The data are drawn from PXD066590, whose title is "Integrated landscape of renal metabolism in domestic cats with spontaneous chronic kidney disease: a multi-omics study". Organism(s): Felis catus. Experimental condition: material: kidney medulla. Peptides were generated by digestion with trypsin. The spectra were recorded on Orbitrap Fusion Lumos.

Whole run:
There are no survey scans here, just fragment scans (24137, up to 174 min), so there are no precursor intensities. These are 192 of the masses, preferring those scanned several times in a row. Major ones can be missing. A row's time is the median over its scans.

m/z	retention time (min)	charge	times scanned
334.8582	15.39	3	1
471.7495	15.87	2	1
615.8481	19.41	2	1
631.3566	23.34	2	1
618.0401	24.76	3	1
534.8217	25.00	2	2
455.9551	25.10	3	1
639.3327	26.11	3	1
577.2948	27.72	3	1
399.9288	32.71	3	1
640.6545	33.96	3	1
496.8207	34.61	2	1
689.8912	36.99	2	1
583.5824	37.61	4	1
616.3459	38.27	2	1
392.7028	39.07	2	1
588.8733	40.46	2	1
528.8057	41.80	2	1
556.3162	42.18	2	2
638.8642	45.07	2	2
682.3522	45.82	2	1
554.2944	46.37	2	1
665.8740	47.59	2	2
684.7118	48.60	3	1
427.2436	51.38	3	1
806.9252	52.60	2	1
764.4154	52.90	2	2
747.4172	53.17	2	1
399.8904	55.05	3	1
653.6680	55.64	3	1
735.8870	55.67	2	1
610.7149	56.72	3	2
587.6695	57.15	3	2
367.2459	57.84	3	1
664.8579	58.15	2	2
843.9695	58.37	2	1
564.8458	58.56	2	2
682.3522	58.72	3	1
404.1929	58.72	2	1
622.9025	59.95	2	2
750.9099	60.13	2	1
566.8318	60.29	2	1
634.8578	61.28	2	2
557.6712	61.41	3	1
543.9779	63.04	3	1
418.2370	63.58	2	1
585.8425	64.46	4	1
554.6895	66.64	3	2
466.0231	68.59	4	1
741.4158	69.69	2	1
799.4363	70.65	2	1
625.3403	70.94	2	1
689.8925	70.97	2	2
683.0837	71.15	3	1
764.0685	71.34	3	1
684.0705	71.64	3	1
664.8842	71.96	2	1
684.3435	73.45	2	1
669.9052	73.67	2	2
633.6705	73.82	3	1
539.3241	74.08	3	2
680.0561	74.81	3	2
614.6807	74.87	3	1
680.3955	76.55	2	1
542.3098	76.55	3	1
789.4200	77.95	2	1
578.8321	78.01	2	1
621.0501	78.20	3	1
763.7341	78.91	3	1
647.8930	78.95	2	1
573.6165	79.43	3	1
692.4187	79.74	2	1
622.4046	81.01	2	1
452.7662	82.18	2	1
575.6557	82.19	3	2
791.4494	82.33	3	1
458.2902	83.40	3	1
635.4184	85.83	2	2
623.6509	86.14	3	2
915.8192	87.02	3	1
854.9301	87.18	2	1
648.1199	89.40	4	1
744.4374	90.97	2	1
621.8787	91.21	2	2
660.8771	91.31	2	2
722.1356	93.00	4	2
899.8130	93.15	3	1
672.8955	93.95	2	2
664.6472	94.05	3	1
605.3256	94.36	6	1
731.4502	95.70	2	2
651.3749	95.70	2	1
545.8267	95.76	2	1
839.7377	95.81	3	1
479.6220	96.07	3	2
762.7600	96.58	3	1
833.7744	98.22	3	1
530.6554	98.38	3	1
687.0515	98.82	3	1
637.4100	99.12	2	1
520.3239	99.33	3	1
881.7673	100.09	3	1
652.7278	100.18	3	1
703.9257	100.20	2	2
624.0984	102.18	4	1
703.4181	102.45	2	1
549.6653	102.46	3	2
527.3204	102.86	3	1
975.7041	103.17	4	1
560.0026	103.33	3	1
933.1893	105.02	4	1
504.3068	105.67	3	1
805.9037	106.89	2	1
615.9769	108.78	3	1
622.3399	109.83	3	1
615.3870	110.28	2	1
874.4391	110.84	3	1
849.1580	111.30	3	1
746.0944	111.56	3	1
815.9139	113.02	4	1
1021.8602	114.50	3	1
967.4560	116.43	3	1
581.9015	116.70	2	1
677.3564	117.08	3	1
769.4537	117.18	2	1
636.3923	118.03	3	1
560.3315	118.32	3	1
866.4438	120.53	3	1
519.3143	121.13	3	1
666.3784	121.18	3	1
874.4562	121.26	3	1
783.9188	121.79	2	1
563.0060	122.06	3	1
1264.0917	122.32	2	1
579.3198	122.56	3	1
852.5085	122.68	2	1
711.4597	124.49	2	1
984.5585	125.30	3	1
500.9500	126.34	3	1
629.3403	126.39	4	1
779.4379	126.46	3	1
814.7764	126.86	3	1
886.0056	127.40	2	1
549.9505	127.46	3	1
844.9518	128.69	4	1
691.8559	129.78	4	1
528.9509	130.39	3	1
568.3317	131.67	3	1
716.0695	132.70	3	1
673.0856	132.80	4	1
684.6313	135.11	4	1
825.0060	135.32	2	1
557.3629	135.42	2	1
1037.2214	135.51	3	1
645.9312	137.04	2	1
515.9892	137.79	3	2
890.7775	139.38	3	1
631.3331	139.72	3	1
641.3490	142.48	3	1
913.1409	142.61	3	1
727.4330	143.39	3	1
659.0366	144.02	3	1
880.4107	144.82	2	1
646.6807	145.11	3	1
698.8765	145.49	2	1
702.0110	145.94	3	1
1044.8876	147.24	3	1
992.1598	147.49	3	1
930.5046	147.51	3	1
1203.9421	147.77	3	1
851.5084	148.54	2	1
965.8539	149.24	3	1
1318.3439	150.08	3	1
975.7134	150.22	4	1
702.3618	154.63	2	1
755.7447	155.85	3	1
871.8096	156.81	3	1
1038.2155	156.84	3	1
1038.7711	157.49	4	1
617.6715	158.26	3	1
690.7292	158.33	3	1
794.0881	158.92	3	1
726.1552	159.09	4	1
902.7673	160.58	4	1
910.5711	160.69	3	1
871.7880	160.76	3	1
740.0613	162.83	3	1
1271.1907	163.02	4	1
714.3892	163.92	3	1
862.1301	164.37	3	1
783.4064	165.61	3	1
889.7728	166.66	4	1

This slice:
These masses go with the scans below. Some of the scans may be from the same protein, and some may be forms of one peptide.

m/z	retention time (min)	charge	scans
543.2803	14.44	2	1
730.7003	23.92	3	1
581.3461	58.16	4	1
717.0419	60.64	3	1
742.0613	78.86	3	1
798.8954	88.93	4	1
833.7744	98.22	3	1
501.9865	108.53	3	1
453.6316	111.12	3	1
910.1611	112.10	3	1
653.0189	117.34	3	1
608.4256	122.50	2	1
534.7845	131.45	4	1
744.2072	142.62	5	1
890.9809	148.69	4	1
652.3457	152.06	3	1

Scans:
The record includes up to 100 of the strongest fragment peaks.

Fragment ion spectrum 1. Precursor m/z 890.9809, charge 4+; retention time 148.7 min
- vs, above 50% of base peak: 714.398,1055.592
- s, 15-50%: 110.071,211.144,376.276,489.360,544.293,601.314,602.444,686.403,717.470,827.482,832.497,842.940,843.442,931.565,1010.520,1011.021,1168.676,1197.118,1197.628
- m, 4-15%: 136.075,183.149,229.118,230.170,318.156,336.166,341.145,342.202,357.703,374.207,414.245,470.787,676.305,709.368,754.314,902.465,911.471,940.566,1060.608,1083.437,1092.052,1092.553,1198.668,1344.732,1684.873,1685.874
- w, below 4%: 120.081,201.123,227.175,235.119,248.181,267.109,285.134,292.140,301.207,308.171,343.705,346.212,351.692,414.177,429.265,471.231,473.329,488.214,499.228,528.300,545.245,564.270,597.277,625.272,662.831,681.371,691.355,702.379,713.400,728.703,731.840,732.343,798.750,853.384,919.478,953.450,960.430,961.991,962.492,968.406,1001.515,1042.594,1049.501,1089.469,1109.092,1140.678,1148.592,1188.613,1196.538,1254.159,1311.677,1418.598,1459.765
Labelled peaks: y1 +K[TMT6plex] 376.276 | y2 +I 489.360 | y3 +L 602.444 | y4 +D 717.470 | y5 +D 832.497 | y6 +V 931.565 | y7 +E 1060.608 | y9 +FH 1344.732 | y10 +D 1459.765 | y12 +PQ 1684.873 | y12^2 842.940 | y13^2 +H 911.471 | y14^2 +T 961.991 | y15^2 +P 1010.520 | y16^2 +Y 1092.052 | y17^2 +L 1148.592 | y18^2 +P 1197.118 | b1 +[TMT6plex]-A 301.207 | b2 +Q 429.265 | b3 +D 544.293 | b4 +G 601.314 | b5 +I 714.398 | b6 +I 827.482 | b7 +L 940.566 | b8 +D 1055.592 | b9 +L 1168.676 | b18^2 1109.092 | y7-H2O 1042.594 | y13-H2O^2 902.465 | y15-H2O^2 1001.515 | y18-NH3^2 1188.613 | a5 686.403 | a9 1140.678 | internal-LP-CO 183.149 | internal-LD-CO 201.123 | internal-LP 211.144 | internal-II 227.175 | internal-LD 229.118 | internal-HP 235.119 | internal-HE 267.109 | internal-FH 285.134 | internal-PTH-H2O 318.156 | internal-PTH 336.166 | internal-PQD 341.145 | internal-ILD 342.202 | internal-PLY 374.207 | internal-FHE 414.177 | internal-PQDF 488.214 | internal-YPTH 499.228 | internal-PQDFH 625.272 | internal-PTHPQD 676.305 | internal-PLYPTH 709.368 | internal-PQDFHE 754.314 | Imm-H 110.071 | Imm-F 120.081 | Imm-Y 136.075 | intact tag 230.170 | y12^2+i 843.442 | y14^2+i 962.492 | y15^2+i 1011.021 | y16^2+i 1092.553 | y18^2+i 1197.628 | y12+i 1685.874
Candidates:
* [TMT6plex]-AQDGIILDLPLYPTHPQDFHEVDDLIK[TMT6plex]: almost certain
Protein: Phenazine biosynthesis like protein domain containing (PBLD, A0ABI7ZBV2)

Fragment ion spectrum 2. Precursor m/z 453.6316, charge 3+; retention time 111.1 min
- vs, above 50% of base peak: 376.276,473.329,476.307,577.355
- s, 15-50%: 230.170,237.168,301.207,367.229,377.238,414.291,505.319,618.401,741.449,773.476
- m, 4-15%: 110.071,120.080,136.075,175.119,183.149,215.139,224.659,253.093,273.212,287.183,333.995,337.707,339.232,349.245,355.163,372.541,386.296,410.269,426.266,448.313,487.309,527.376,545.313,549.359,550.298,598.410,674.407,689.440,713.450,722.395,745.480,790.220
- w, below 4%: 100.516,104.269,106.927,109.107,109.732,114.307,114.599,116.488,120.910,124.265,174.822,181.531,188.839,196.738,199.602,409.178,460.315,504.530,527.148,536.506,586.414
Labelled peaks: y1 +K[TMT6plex] 376.276 | y2 +P 473.329 | y2^2 237.168 | y3 +I 586.414 | b1 +[TMT6plex]-A 301.207 | b2 +L 414.291 | b3 +Y 577.355 | b4 +P 674.407 | b5 +V 773.476 | a1 273.212 | a2 386.296 | a3 549.359 | a5 745.480 | Imm-Y 136.075 | intact tag 230.170
Candidates:
* [TMT6plex]-ALYPVIPK[TMT6plex]: almost certain
Protein: polyribonucleotide nucleotidyltransferase (PNPT1, A0ABI7VQZ0)

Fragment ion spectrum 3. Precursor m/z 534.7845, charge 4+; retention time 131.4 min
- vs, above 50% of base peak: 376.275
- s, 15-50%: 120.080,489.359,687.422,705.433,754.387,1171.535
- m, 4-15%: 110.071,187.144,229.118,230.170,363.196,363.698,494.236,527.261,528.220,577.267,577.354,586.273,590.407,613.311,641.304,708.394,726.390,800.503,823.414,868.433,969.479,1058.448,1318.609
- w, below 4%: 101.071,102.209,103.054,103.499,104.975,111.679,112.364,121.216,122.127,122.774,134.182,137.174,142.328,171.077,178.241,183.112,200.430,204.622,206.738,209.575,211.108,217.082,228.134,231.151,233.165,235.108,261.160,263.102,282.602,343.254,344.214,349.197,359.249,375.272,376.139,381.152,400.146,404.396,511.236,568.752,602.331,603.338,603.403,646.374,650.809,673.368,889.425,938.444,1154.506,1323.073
Labelled peaks: y1 +K[TMT6plex] 376.275 | y2 +I 489.359 | y3 +T 590.407 | y4 +D 705.433 | b2 +LN 228.134 | b4 +EH 494.236 | b5 +F 641.304 | b6 +L 754.387 | b7 +N 868.433 | b8 +T 969.479 | b10 +SD 1171.535 | b10^2 586.273 | b11 +F 1318.609 | y1-NH3 359.249 | y4-H2O 687.422 | y4-H2O^2 344.214 | y5-H2O 800.503 | b2-NH3 211.108 | b10-NH3 1154.506 | b10-H2O^2 577.267 | a5 613.311 | a6 726.390 | internal-DT 217.082 | internal-LD 229.118 | internal-FL-CO 233.165 | internal-DF-CO 235.108 | internal-FL 261.160 | internal-DF 263.102 | internal-NEH 381.152 | internal-EHFL 527.261 | internal-NEHF 528.220 | Imm-H 110.071 | Imm-F 120.080 | intact tag 230.170
Candidates:
* LNEHFLNTSDFLDTIK[TMT6plex]: almost certain
Protein: Isocitrate dehydrogenase [NADP] (IDH2, A0ABI7YM89)

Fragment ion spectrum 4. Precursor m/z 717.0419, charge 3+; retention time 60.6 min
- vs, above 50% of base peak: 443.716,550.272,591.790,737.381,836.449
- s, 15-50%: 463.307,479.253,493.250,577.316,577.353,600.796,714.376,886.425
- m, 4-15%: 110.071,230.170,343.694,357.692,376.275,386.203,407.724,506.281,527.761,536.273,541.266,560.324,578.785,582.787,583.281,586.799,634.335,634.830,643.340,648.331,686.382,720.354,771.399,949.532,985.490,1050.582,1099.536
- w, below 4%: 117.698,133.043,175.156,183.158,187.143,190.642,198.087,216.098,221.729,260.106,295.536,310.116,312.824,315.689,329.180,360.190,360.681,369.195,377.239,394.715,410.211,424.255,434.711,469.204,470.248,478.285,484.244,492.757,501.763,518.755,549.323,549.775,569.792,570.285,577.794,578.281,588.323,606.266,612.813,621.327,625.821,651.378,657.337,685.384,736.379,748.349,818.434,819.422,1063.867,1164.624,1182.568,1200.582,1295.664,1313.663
Labelled peaks: y1 +K[TMT6plex] 376.275 | y2 +S 463.307 | y3 +N 577.353 | y4 +C[Carbamidomethyl] 737.381 | y4^2 369.195 | y5 +V 836.449 | y6 +I 949.532 | y7 +T 1050.582 | y8 +N 1164.624 | b1 +[TMT6plex]-F 377.239 | b2 +E 506.281 | b3 +A 577.316 | b4 +H 714.376 | b4^2 357.692 | b5 +G 771.399 | b5^2 386.203 | b6 +D 886.425 | b6^2 443.716 | b7 +V 985.490 | b7^2 493.250 | b8 +N 1099.536 | b8^2 550.272 | b9 +T 1200.582 | b9^2 600.796 | b10 +I 1313.663 | b10^2 657.337 | y3-NH3 560.324 | y4-NH3 720.354 | y4-H2O^2 360.190 | y4-NH3^2 360.681 | y5-H2O 818.434 | y5-NH3 819.422 | y5-NH3^2 410.211 | b6-H2O^2 434.711 | b7-H2O^2 484.244 | b8-H2O^2 541.266 | b9-H2O 1182.568 | b9-H2O^2 591.790 | b10-H2O 1295.664 | b10-H2O^2 648.331 | a2 478.285 | a3 549.323 | a4 686.382 | internal-NT-H2O 198.087 | internal-NT 216.098 | internal-VC[Carbamidomethyl] 260.106 | internal-HGD 310.116 | internal-NTI 329.180 | Imm-H 110.071 | Imm-C(cam) 133.043 | intact tag 230.170
Candidates:
* [TMT6plex]-FEAHGDVNTIVC[Carbamidomethyl]NSK[TMT6plex]: almost certain
Protein: Galectin (LGALS1, A0ABI8A288)

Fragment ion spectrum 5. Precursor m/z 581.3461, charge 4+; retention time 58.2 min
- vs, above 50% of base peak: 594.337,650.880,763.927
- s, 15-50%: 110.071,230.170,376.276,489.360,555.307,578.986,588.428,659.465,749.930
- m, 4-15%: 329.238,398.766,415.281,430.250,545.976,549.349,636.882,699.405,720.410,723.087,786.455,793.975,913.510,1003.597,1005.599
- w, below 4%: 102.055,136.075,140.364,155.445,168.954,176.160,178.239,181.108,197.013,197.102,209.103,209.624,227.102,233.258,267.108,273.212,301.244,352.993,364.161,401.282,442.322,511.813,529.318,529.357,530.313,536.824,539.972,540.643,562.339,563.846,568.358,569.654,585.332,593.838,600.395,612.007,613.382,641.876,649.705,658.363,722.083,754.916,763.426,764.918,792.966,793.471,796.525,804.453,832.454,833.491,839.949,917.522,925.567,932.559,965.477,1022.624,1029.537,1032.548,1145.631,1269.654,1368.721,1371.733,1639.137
Labelled peaks: y1 +K[TMT6plex] 376.276 | y2 +L 489.360 | y3 +V 588.428 | y4 +A 659.465 | y5 +H 796.525 | y5^2 398.766 | y6 +E 925.567 | y7 +P 1022.624 | y7^2 511.813 | y8^2 +L 568.358 | b2 +[TMT6plex]-AE 430.250 | b3 +V 529.318 | b4 +E 658.363 | b6^2 +GK[TMT6plex] 536.824 | b7^2 +D 594.337 | b8^2 +L 650.880 | b9^2 +P 699.405 | b10^2 +E 763.927 | b11^2 +H 832.454 | b11^3 555.307 | b12^3 +A 578.986 | b13^3 +V 612.007 | b14^3 +L 649.705 | y7-NH3 1005.599 | b7-H2O^2 585.332 | b8-H2O^2 641.876 | b10-H2O^2 754.916 | a1 273.212 | internal-HA-CO 181.108 | internal-HA 209.103 | internal-PE 227.102 | internal-EH 267.108 | internal-PEH 364.161 | internal-GK[TMT6plex]D 530.313 | Imm-E 102.055 | Imm-H 110.071 | intact tag 230.170
Candidates:
* [TMT6plex]-AEVEGK[TMT6plex]DLPEHAVLK[TMT6plex]: almost certain
Protein: Uncharacterized protein (HNRNPU, A0ABI7WM29)

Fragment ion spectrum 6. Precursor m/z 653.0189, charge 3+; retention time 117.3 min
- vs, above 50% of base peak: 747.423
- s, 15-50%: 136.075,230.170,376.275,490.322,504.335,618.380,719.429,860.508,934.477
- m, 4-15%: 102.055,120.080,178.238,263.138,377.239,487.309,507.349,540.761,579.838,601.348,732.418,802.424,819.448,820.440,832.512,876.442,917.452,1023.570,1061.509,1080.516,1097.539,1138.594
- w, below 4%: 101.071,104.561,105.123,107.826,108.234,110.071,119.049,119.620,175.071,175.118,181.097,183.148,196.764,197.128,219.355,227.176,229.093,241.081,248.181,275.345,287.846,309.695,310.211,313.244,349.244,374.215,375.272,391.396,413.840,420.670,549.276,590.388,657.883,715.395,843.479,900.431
Labelled peaks: none made
Candidates: unassigned

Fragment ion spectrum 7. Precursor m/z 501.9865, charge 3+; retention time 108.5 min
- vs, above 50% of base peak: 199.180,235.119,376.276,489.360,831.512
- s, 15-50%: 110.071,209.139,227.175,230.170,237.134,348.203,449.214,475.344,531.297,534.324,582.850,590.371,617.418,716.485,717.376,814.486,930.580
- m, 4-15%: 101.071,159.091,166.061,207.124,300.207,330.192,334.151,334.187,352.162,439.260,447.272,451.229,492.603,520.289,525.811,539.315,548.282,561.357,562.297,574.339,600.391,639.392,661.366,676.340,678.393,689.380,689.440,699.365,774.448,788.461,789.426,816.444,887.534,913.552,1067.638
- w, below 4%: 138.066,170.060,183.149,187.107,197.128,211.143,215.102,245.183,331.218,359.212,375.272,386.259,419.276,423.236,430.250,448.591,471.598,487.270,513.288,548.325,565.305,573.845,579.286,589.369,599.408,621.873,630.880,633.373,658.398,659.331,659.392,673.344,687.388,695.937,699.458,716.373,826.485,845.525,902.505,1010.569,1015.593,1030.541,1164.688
Labelled peaks: none made
Candidates: not identified

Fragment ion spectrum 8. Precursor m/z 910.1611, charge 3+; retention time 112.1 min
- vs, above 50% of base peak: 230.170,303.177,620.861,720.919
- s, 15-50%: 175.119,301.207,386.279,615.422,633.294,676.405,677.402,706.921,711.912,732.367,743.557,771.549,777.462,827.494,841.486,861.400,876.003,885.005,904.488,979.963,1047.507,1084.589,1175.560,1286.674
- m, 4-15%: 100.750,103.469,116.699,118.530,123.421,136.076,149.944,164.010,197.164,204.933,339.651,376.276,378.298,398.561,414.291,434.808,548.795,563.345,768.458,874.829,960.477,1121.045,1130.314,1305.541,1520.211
Labelled peaks: y1 +R 175.119 | y3 +GA 303.177 | y7 633.294 | y8 +V 732.367 | y9 +E 861.400 | y10 +V 960.477 | y11 +S 1047.507 | y12 +Q 1175.560 | b1 +[TMT6plex]-A 301.207 | b2 +L 414.291 | b3 +K[TMT6plex] 771.549 | b3^2 386.279 | b4^2 +P 434.808 | b6^2 +PC[Carbamidomethyl] 563.345 | b7^2 +D 620.861 | b8^2 +L 677.402 | b9^2 +S 720.919 | b10^2 +L 777.462 | b11^2 +Q 841.486 | b12^2 +S 885.005 | b9-H2O^2 711.912 | b10-H2O^2 768.458 | b12-H2O^2 876.003 | a3 743.557 | precursor-NH3^3 904.488 | intact tag 230.170
Candidates:
* [TMT6plex]-ALK[TMT6plex]PPC[Carbamidomethyl]DLSLQSVEVAGSDGAR: almost certain
Protein: Long-chain-fatty-acid--CoA ligase (ACSL1, A0ABI7X0R7)

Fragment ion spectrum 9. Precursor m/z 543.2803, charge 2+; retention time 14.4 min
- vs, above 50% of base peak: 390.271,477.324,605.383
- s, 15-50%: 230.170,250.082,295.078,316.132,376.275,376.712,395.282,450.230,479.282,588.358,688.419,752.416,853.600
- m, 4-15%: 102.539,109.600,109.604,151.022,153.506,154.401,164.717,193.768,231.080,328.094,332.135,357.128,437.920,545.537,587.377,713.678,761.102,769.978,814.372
Labelled peaks: none made
Candidates: unassigned

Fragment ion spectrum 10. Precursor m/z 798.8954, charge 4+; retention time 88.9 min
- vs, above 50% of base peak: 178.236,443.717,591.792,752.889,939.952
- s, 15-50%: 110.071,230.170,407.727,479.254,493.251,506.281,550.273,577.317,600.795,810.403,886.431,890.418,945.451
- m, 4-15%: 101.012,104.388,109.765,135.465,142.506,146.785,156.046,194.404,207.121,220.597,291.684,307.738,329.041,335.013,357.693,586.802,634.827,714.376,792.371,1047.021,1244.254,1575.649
Labelled peaks: y9 945.451 | y12^2 +SK[TMT6plex]D 752.889 | y13^2 +N[Deamidated] 810.403 | y14^2 +C[Carbamidomethyl] 890.418 | y15^2 +V 939.952 | y17^2 +TI 1047.021 | b2 +[TMT6plex]-FE 506.281 | b3 +A 577.317 | b4 +H 714.376 | b4^2 357.693 | b6 +GD 886.431 | b6^2 443.717 | b7^2 +V 493.251 | b8^2 +N 550.273 | b9^2 +T 600.795 | b9-H2O^2 591.792 | Imm-H 110.071 | intact tag 230.170
Candidates:
* [TMT6plex]-FEAHGDVNTIVC[Carbamidomethyl]N[Deamidated]SK[TMT6plex]DAGAWGAEQR via the M+1 peak: highly likely
Protein: Galectin (LGALS1, A0ABI8A288)

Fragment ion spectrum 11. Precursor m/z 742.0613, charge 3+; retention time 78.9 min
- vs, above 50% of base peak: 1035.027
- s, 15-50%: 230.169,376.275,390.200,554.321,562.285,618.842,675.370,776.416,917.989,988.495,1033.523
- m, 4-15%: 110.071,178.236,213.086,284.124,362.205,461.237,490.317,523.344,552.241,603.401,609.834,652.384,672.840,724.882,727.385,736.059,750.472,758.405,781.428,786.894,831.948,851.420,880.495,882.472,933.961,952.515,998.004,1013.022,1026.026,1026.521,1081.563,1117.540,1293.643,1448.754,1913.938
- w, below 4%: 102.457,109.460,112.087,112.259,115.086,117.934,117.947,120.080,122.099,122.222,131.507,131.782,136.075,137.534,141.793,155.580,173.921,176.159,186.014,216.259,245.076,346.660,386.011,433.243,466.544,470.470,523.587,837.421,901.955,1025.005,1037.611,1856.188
Labelled peaks: y1 +K[TMT6plex] 376.275 | y2 +F 523.344 | y3 +E 652.384 | y4 +E 781.428 | y5 +V 880.495 | y7^2 +AR 554.321 | y8^2 +E 618.842 | y10 +PD 1448.754 | y10^2 724.882 | y12^2 +IT 831.948 | y13^2 +T 882.472 | y14^2 +A 917.989 | b1 +[TMT6plex]-C[Carbamidomethyl] 390.200 | b2 +A 461.237 | b3 +T 562.285 | b4 +I 675.370 | b5 +T 776.416 | b7 +PD 988.495 | b8 +E 1117.540 | b10^2 +AR 672.840 | b12^2 +VE 786.894 | b13^2 +E 851.420 | y8-H2O^2 609.834 | b5-H2O 758.405 | a1 362.205 | a2 433.243 | precursor-H2O^3 736.059 | internal-PD 213.086 | internal-DE 245.076 | Imm-R-NH3 112.087 | Imm-F 120.080 | intact tag 230.169
Candidates:
* [TMT6plex]-C[Carbamidomethyl]ATITPDEARVEEFK[TMT6plex]: almost certain
Protein: Isocitrate dehydrogenase [NADP] (IDH2, A0ABI7YM89)

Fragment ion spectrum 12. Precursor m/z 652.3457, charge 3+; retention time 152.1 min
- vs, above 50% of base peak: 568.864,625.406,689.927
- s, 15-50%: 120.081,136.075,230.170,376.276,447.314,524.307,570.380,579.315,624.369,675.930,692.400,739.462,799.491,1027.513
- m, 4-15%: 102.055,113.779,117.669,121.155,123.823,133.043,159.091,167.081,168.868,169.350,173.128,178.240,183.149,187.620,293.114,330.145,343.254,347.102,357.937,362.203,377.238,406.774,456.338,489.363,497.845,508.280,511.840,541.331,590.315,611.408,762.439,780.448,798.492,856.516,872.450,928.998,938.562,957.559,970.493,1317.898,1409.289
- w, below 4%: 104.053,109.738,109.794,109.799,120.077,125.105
Labelled peaks: y1 +K[TMT6plex] 376.276 | y2 +A 447.314 | y5 +EGF 780.448 | b2 +[TMT6plex]-MF 508.280 | b3 +A 579.315 | b4 +I 692.400 | b6 +YD 970.493 | b7 +G 1027.513 | y5-H2O 762.439 | Imm-E 102.055 | Imm-M 104.053 | Imm-F 120.081 | Imm-Y 136.075 | intact tag 230.170
Candidates:
* [TMT6plex]-MFAIYDGFEGFAK[TMT6plex] via the M+1 peak: almost certain
Protein: ATP-dependent 6-phosphofructokinase (PFKP, A0ABI7YTJ9)

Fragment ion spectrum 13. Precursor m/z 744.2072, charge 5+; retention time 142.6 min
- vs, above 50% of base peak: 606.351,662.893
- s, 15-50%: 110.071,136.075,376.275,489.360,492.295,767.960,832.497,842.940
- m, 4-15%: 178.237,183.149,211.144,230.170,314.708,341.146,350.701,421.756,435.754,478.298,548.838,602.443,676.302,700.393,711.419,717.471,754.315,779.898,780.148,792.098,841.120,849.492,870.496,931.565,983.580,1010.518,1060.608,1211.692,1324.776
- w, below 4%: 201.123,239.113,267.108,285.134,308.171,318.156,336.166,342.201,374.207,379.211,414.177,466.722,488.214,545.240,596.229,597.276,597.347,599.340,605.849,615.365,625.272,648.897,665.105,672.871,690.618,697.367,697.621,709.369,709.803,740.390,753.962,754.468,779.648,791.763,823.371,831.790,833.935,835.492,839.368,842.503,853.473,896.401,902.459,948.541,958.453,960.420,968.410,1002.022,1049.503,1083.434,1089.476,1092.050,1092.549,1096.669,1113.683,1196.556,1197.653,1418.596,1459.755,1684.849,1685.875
Compared with scan 1, the neutral mass is about 156.11 Da heavier. Recurring here: that scan's y4, y5, y6, y7, y10, y12^2, y15^2 and y16^2. Moved by the same mass: scan 1's b3 to 700.393 (b4 here), b5 to 870.496 (b6 here), b6 to 983.580 (b7 here), b7 to 1096.669 (b8 here), b8 to 1211.692 (b9 here).
Labelled peaks: y1 +K[TMT6plex] 376.275 | y2 +I 489.360 | y3 +L 602.443 | y4 +D 717.471 | y5 +D 832.497 | y6 +V 931.565 | y7 +E 1060.608 | y8^2 +H 599.340 | y9^2 +F 672.871 | y10 +D 1459.755 | y12^2 +PQ 842.940 | y15^2 +PTH 1010.518 | y16^2 +Y 1092.050 | b4 700.393 | b4^2 350.701 | b5^2 +G 379.211 | b6 +I 870.496 | b6^2 435.754 | b7 +I 983.580 | b7^2 492.295 | b8 +L 1096.669 | b8^2 548.838 | b9 +D 1211.692 | b9^2 606.351 | b10 +L 1324.776 | b10^2 662.893 | b11^2 +P 711.419 | b12^2 +L 767.960 | b13^2 +Y 849.492 | b15^2 +PT 948.541 | b19^3 791.763 | y12-H2O^2 833.935 | y13-H2O^2 902.459 | b5-NH3 740.390 | b6-NH3 853.473 | b9-H2O^2 597.347 | a6 842.503 | internal-LP-CO 183.149 | internal-LP 211.144 | internal-TH 239.113 | internal-HE 267.108 | internal-FH 285.134 | internal-PTH-H2O 318.156 | internal-PTH 336.166 | internal-PQD 341.146 | internal-ILD 342.201 | internal-PLY 374.207 | internal-FHE 414.177 | internal-PQDF 488.214 | internal-PQDFH 625.272 | internal-PTHPQD 676.302 | internal-PLYPTH 709.369 | internal-PQDFHE 754.315 | Imm-H 110.071 | Imm-Y 136.075 | intact tag 230.170 | b19^3+i 792.098 | y16^2+i 1092.549
Candidates:
* [TMT6plex]-RAQDGIILDLPLYPTHPQDFHEVDDLIK[TMT6plex]: almost certain
Protein: Phenazine biosynthesis like protein domain containing (PBLD, A0ABI7ZBV2)

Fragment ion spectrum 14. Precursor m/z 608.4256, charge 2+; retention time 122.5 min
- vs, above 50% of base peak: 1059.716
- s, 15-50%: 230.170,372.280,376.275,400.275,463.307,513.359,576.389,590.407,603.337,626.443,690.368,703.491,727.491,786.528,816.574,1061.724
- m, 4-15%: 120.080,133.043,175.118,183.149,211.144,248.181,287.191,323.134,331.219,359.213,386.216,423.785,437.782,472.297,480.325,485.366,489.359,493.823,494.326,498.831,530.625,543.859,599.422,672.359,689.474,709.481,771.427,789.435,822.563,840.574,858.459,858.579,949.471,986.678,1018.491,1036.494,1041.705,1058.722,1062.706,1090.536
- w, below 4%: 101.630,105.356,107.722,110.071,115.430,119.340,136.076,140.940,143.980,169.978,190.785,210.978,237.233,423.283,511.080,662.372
Labelled peaks: y1 +K[TMT6plex] 376.275 | y2 +L 489.359 | y3 +T 590.407 | y4 +L 703.491 | y5 +I 816.574 | b1 +[TMT6plex]-G 287.191 | b2 +L 400.275 | b3 +I 513.359 | b4 +L 626.443 | b5 +T 727.491 | b6 +L 840.574 | b5-H2O 709.481 | b6-H2O 822.563 | a2 372.280 | a3 485.366 | precursor-H2O^2 599.422 | intact tag 230.170
Candidates:
* [TMT6plex]-GLILTLK[TMT6plex]: almost certain
Protein: Phenazine biosynthesis like protein domain containing (PBLD, A0ABI7ZBV2)

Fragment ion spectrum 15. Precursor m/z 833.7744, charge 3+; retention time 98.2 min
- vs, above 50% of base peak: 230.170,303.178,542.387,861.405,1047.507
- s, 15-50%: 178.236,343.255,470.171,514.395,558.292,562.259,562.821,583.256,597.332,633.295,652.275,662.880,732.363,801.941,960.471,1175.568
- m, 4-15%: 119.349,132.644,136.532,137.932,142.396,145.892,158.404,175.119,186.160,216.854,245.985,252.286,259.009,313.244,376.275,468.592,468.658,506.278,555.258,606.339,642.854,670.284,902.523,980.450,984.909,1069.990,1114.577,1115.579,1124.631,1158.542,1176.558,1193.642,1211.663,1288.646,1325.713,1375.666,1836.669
Compared with scan 8, this peptide measures about 229.16 Da lighter. Recurring here: scan 8's y1, y3, y7, y8, y9, y10, y11 and y12. Moved by the same mass, divided by the ion's charge: that scan's b3 to 542.387, b7^2 to 506.278, b8^2 to 562.821, b9^2 to 606.339, b10^2 to 662.880.
Labelled peaks: y1 +R 175.119 | y3 +GA 303.178 | y6 +GSD 562.259 | y7 +A 633.295 | y8 +V 732.363 | y9 +E 861.405 | y10 +V 960.471 | y11 +S 1047.507 | y12 +Q 1175.568 | y13 +L 1288.646 | b3 +ALK[TMT6plex] 542.387 | b7^2 506.278 | b8 +L 1124.631 | b8^2 562.821 | b9 +S 1211.663 | b9^2 606.339 | b10^2 +L 662.880 | y12-NH3 1158.542 | b9-H2O^2 597.332 | a3 514.395 | internal-PPC[Carbamidomethyl]D 470.171 | internal-PPC[Carbamidomethyl]DL 583.256 | internal-PPC[Carbamidomethyl]DLS 670.284 | intact tag 230.170
Candidates:
* ALK[TMT6plex]PPC[Carbamidomethyl]DLSLQSVEVAGSDGAR: almost certain
Protein: Long-chain-fatty-acid--CoA ligase (ACSL1, A0ABI7X0R7)

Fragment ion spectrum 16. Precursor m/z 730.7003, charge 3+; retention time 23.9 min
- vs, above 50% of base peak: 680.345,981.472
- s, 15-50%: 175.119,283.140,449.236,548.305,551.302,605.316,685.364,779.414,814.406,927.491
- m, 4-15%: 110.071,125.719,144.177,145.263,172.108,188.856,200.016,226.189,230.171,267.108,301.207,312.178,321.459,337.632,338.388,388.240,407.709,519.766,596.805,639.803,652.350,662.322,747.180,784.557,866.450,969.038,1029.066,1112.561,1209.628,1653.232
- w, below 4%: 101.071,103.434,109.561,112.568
Labelled peaks: y1 +R 175.119 | y2 +H 312.178 | y3 +H 449.236 | y4 +V 548.305 | y5 +H 685.364 | y6 +E 814.406 | y6^2 407.709 | y7 +L 927.491 | y9 +GQ 1112.561 | y10 +P 1209.628 | y10^2 605.316 | b1 +[TMT6plex]-A 301.207 | b2 +S 388.240 | b3 +Y 551.302 | b4 +E 680.345 | b5 +V 779.414 | b6 +S 866.450 | b7 +D 981.472 | y8-NH3^2 519.766 | y10-NH3^2 596.805 | a4 652.350 | internal-EH 267.108 | internal-PGQ 283.140 | internal-PGQLEH 662.322 | Imm-Q 101.071 | Imm-H 110.071 | intact tag 230.171
Candidates:
* [TMT6plex]-ASYEVSDPGQLEHVHHR: almost certain
Protein: ATP-dependent 6-phosphofructokinase (PFKP, A0ABI7YTJ9)

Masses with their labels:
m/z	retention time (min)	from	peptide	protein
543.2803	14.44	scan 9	not assigned	-
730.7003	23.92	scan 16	[TMT6plex]-ASYEVSDPGQLEHVHHR	PFKP
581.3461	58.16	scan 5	[TMT6plex]-AEVEGK[TMT6plex]DLPEHAVLK[TMT6plex]	HNRNPU
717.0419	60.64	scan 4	[TMT6plex]-FEAHGDVNTIVC[Carbamidomethyl]NSK[TMT6plex]	LGALS1
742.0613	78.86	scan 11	[TMT6plex]-C[Carbamidomethyl]ATITPDEARVEEFK[TMT6plex]	IDH2
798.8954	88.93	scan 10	[TMT6plex]-FEAHGDVNTIVC[Carbamidomethyl]N[Deamidated]SK[TMT6plex]DAGAWGAEQR via the M+1 peak	LGALS1
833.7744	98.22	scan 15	ALK[TMT6plex]PPC[Carbamidomethyl]DLSLQSVEVAGSDGAR	ACSL1
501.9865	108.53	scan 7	not assigned	-
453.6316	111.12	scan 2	[TMT6plex]-ALYPVIPK[TMT6plex]	PNPT1
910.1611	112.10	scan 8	[TMT6plex]-ALK[TMT6plex]PPC[Carbamidomethyl]DLSLQSVEVAGSDGAR	ACSL1
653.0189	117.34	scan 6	not assigned	-
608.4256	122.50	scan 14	[TMT6plex]-GLILTLK[TMT6plex]	PBLD
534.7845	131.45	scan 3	LNEHFLNTSDFLDTIK[TMT6plex]	IDH2
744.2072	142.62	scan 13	[TMT6plex]-RAQDGIILDLPLYPTHPQDFHEVDDLIK[TMT6plex]	PBLD
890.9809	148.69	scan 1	[TMT6plex]-AQDGIILDLPLYPTHPQDFHEVDDLIK[TMT6plex]	PBLD
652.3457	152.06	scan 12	[TMT6plex]-MFAIYDGFEGFAK[TMT6plex] via the M+1 peak	PFKP

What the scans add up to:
- Scans 1, 13 and 14: 3 peptides of Phenazine biosynthesis like protein domain containing (PBLD, A0ABI7ZBV2). These scans cover residues 114-141 and 195-201 of its 288 residues.
- Scans 3 and 11: 2 peptides of Isocitrate dehydrogenase [NADP] (IDH2, A0ABI7YM89). These scans cover residues 113-127 and 427-442 of its 452 residues.
- Scans 4 and 10: 2 peptides of Galectin (LGALS1, A0ABI8A288). These scans cover residues 73-97 of its 158 residues.
- Scans 12 and 16: 2 peptides of ATP-dependent 6-phosphofructokinase (PFKP, A0ABI7YTJ9). These scans cover residues 575-587 and 949-965 of its 973 residues.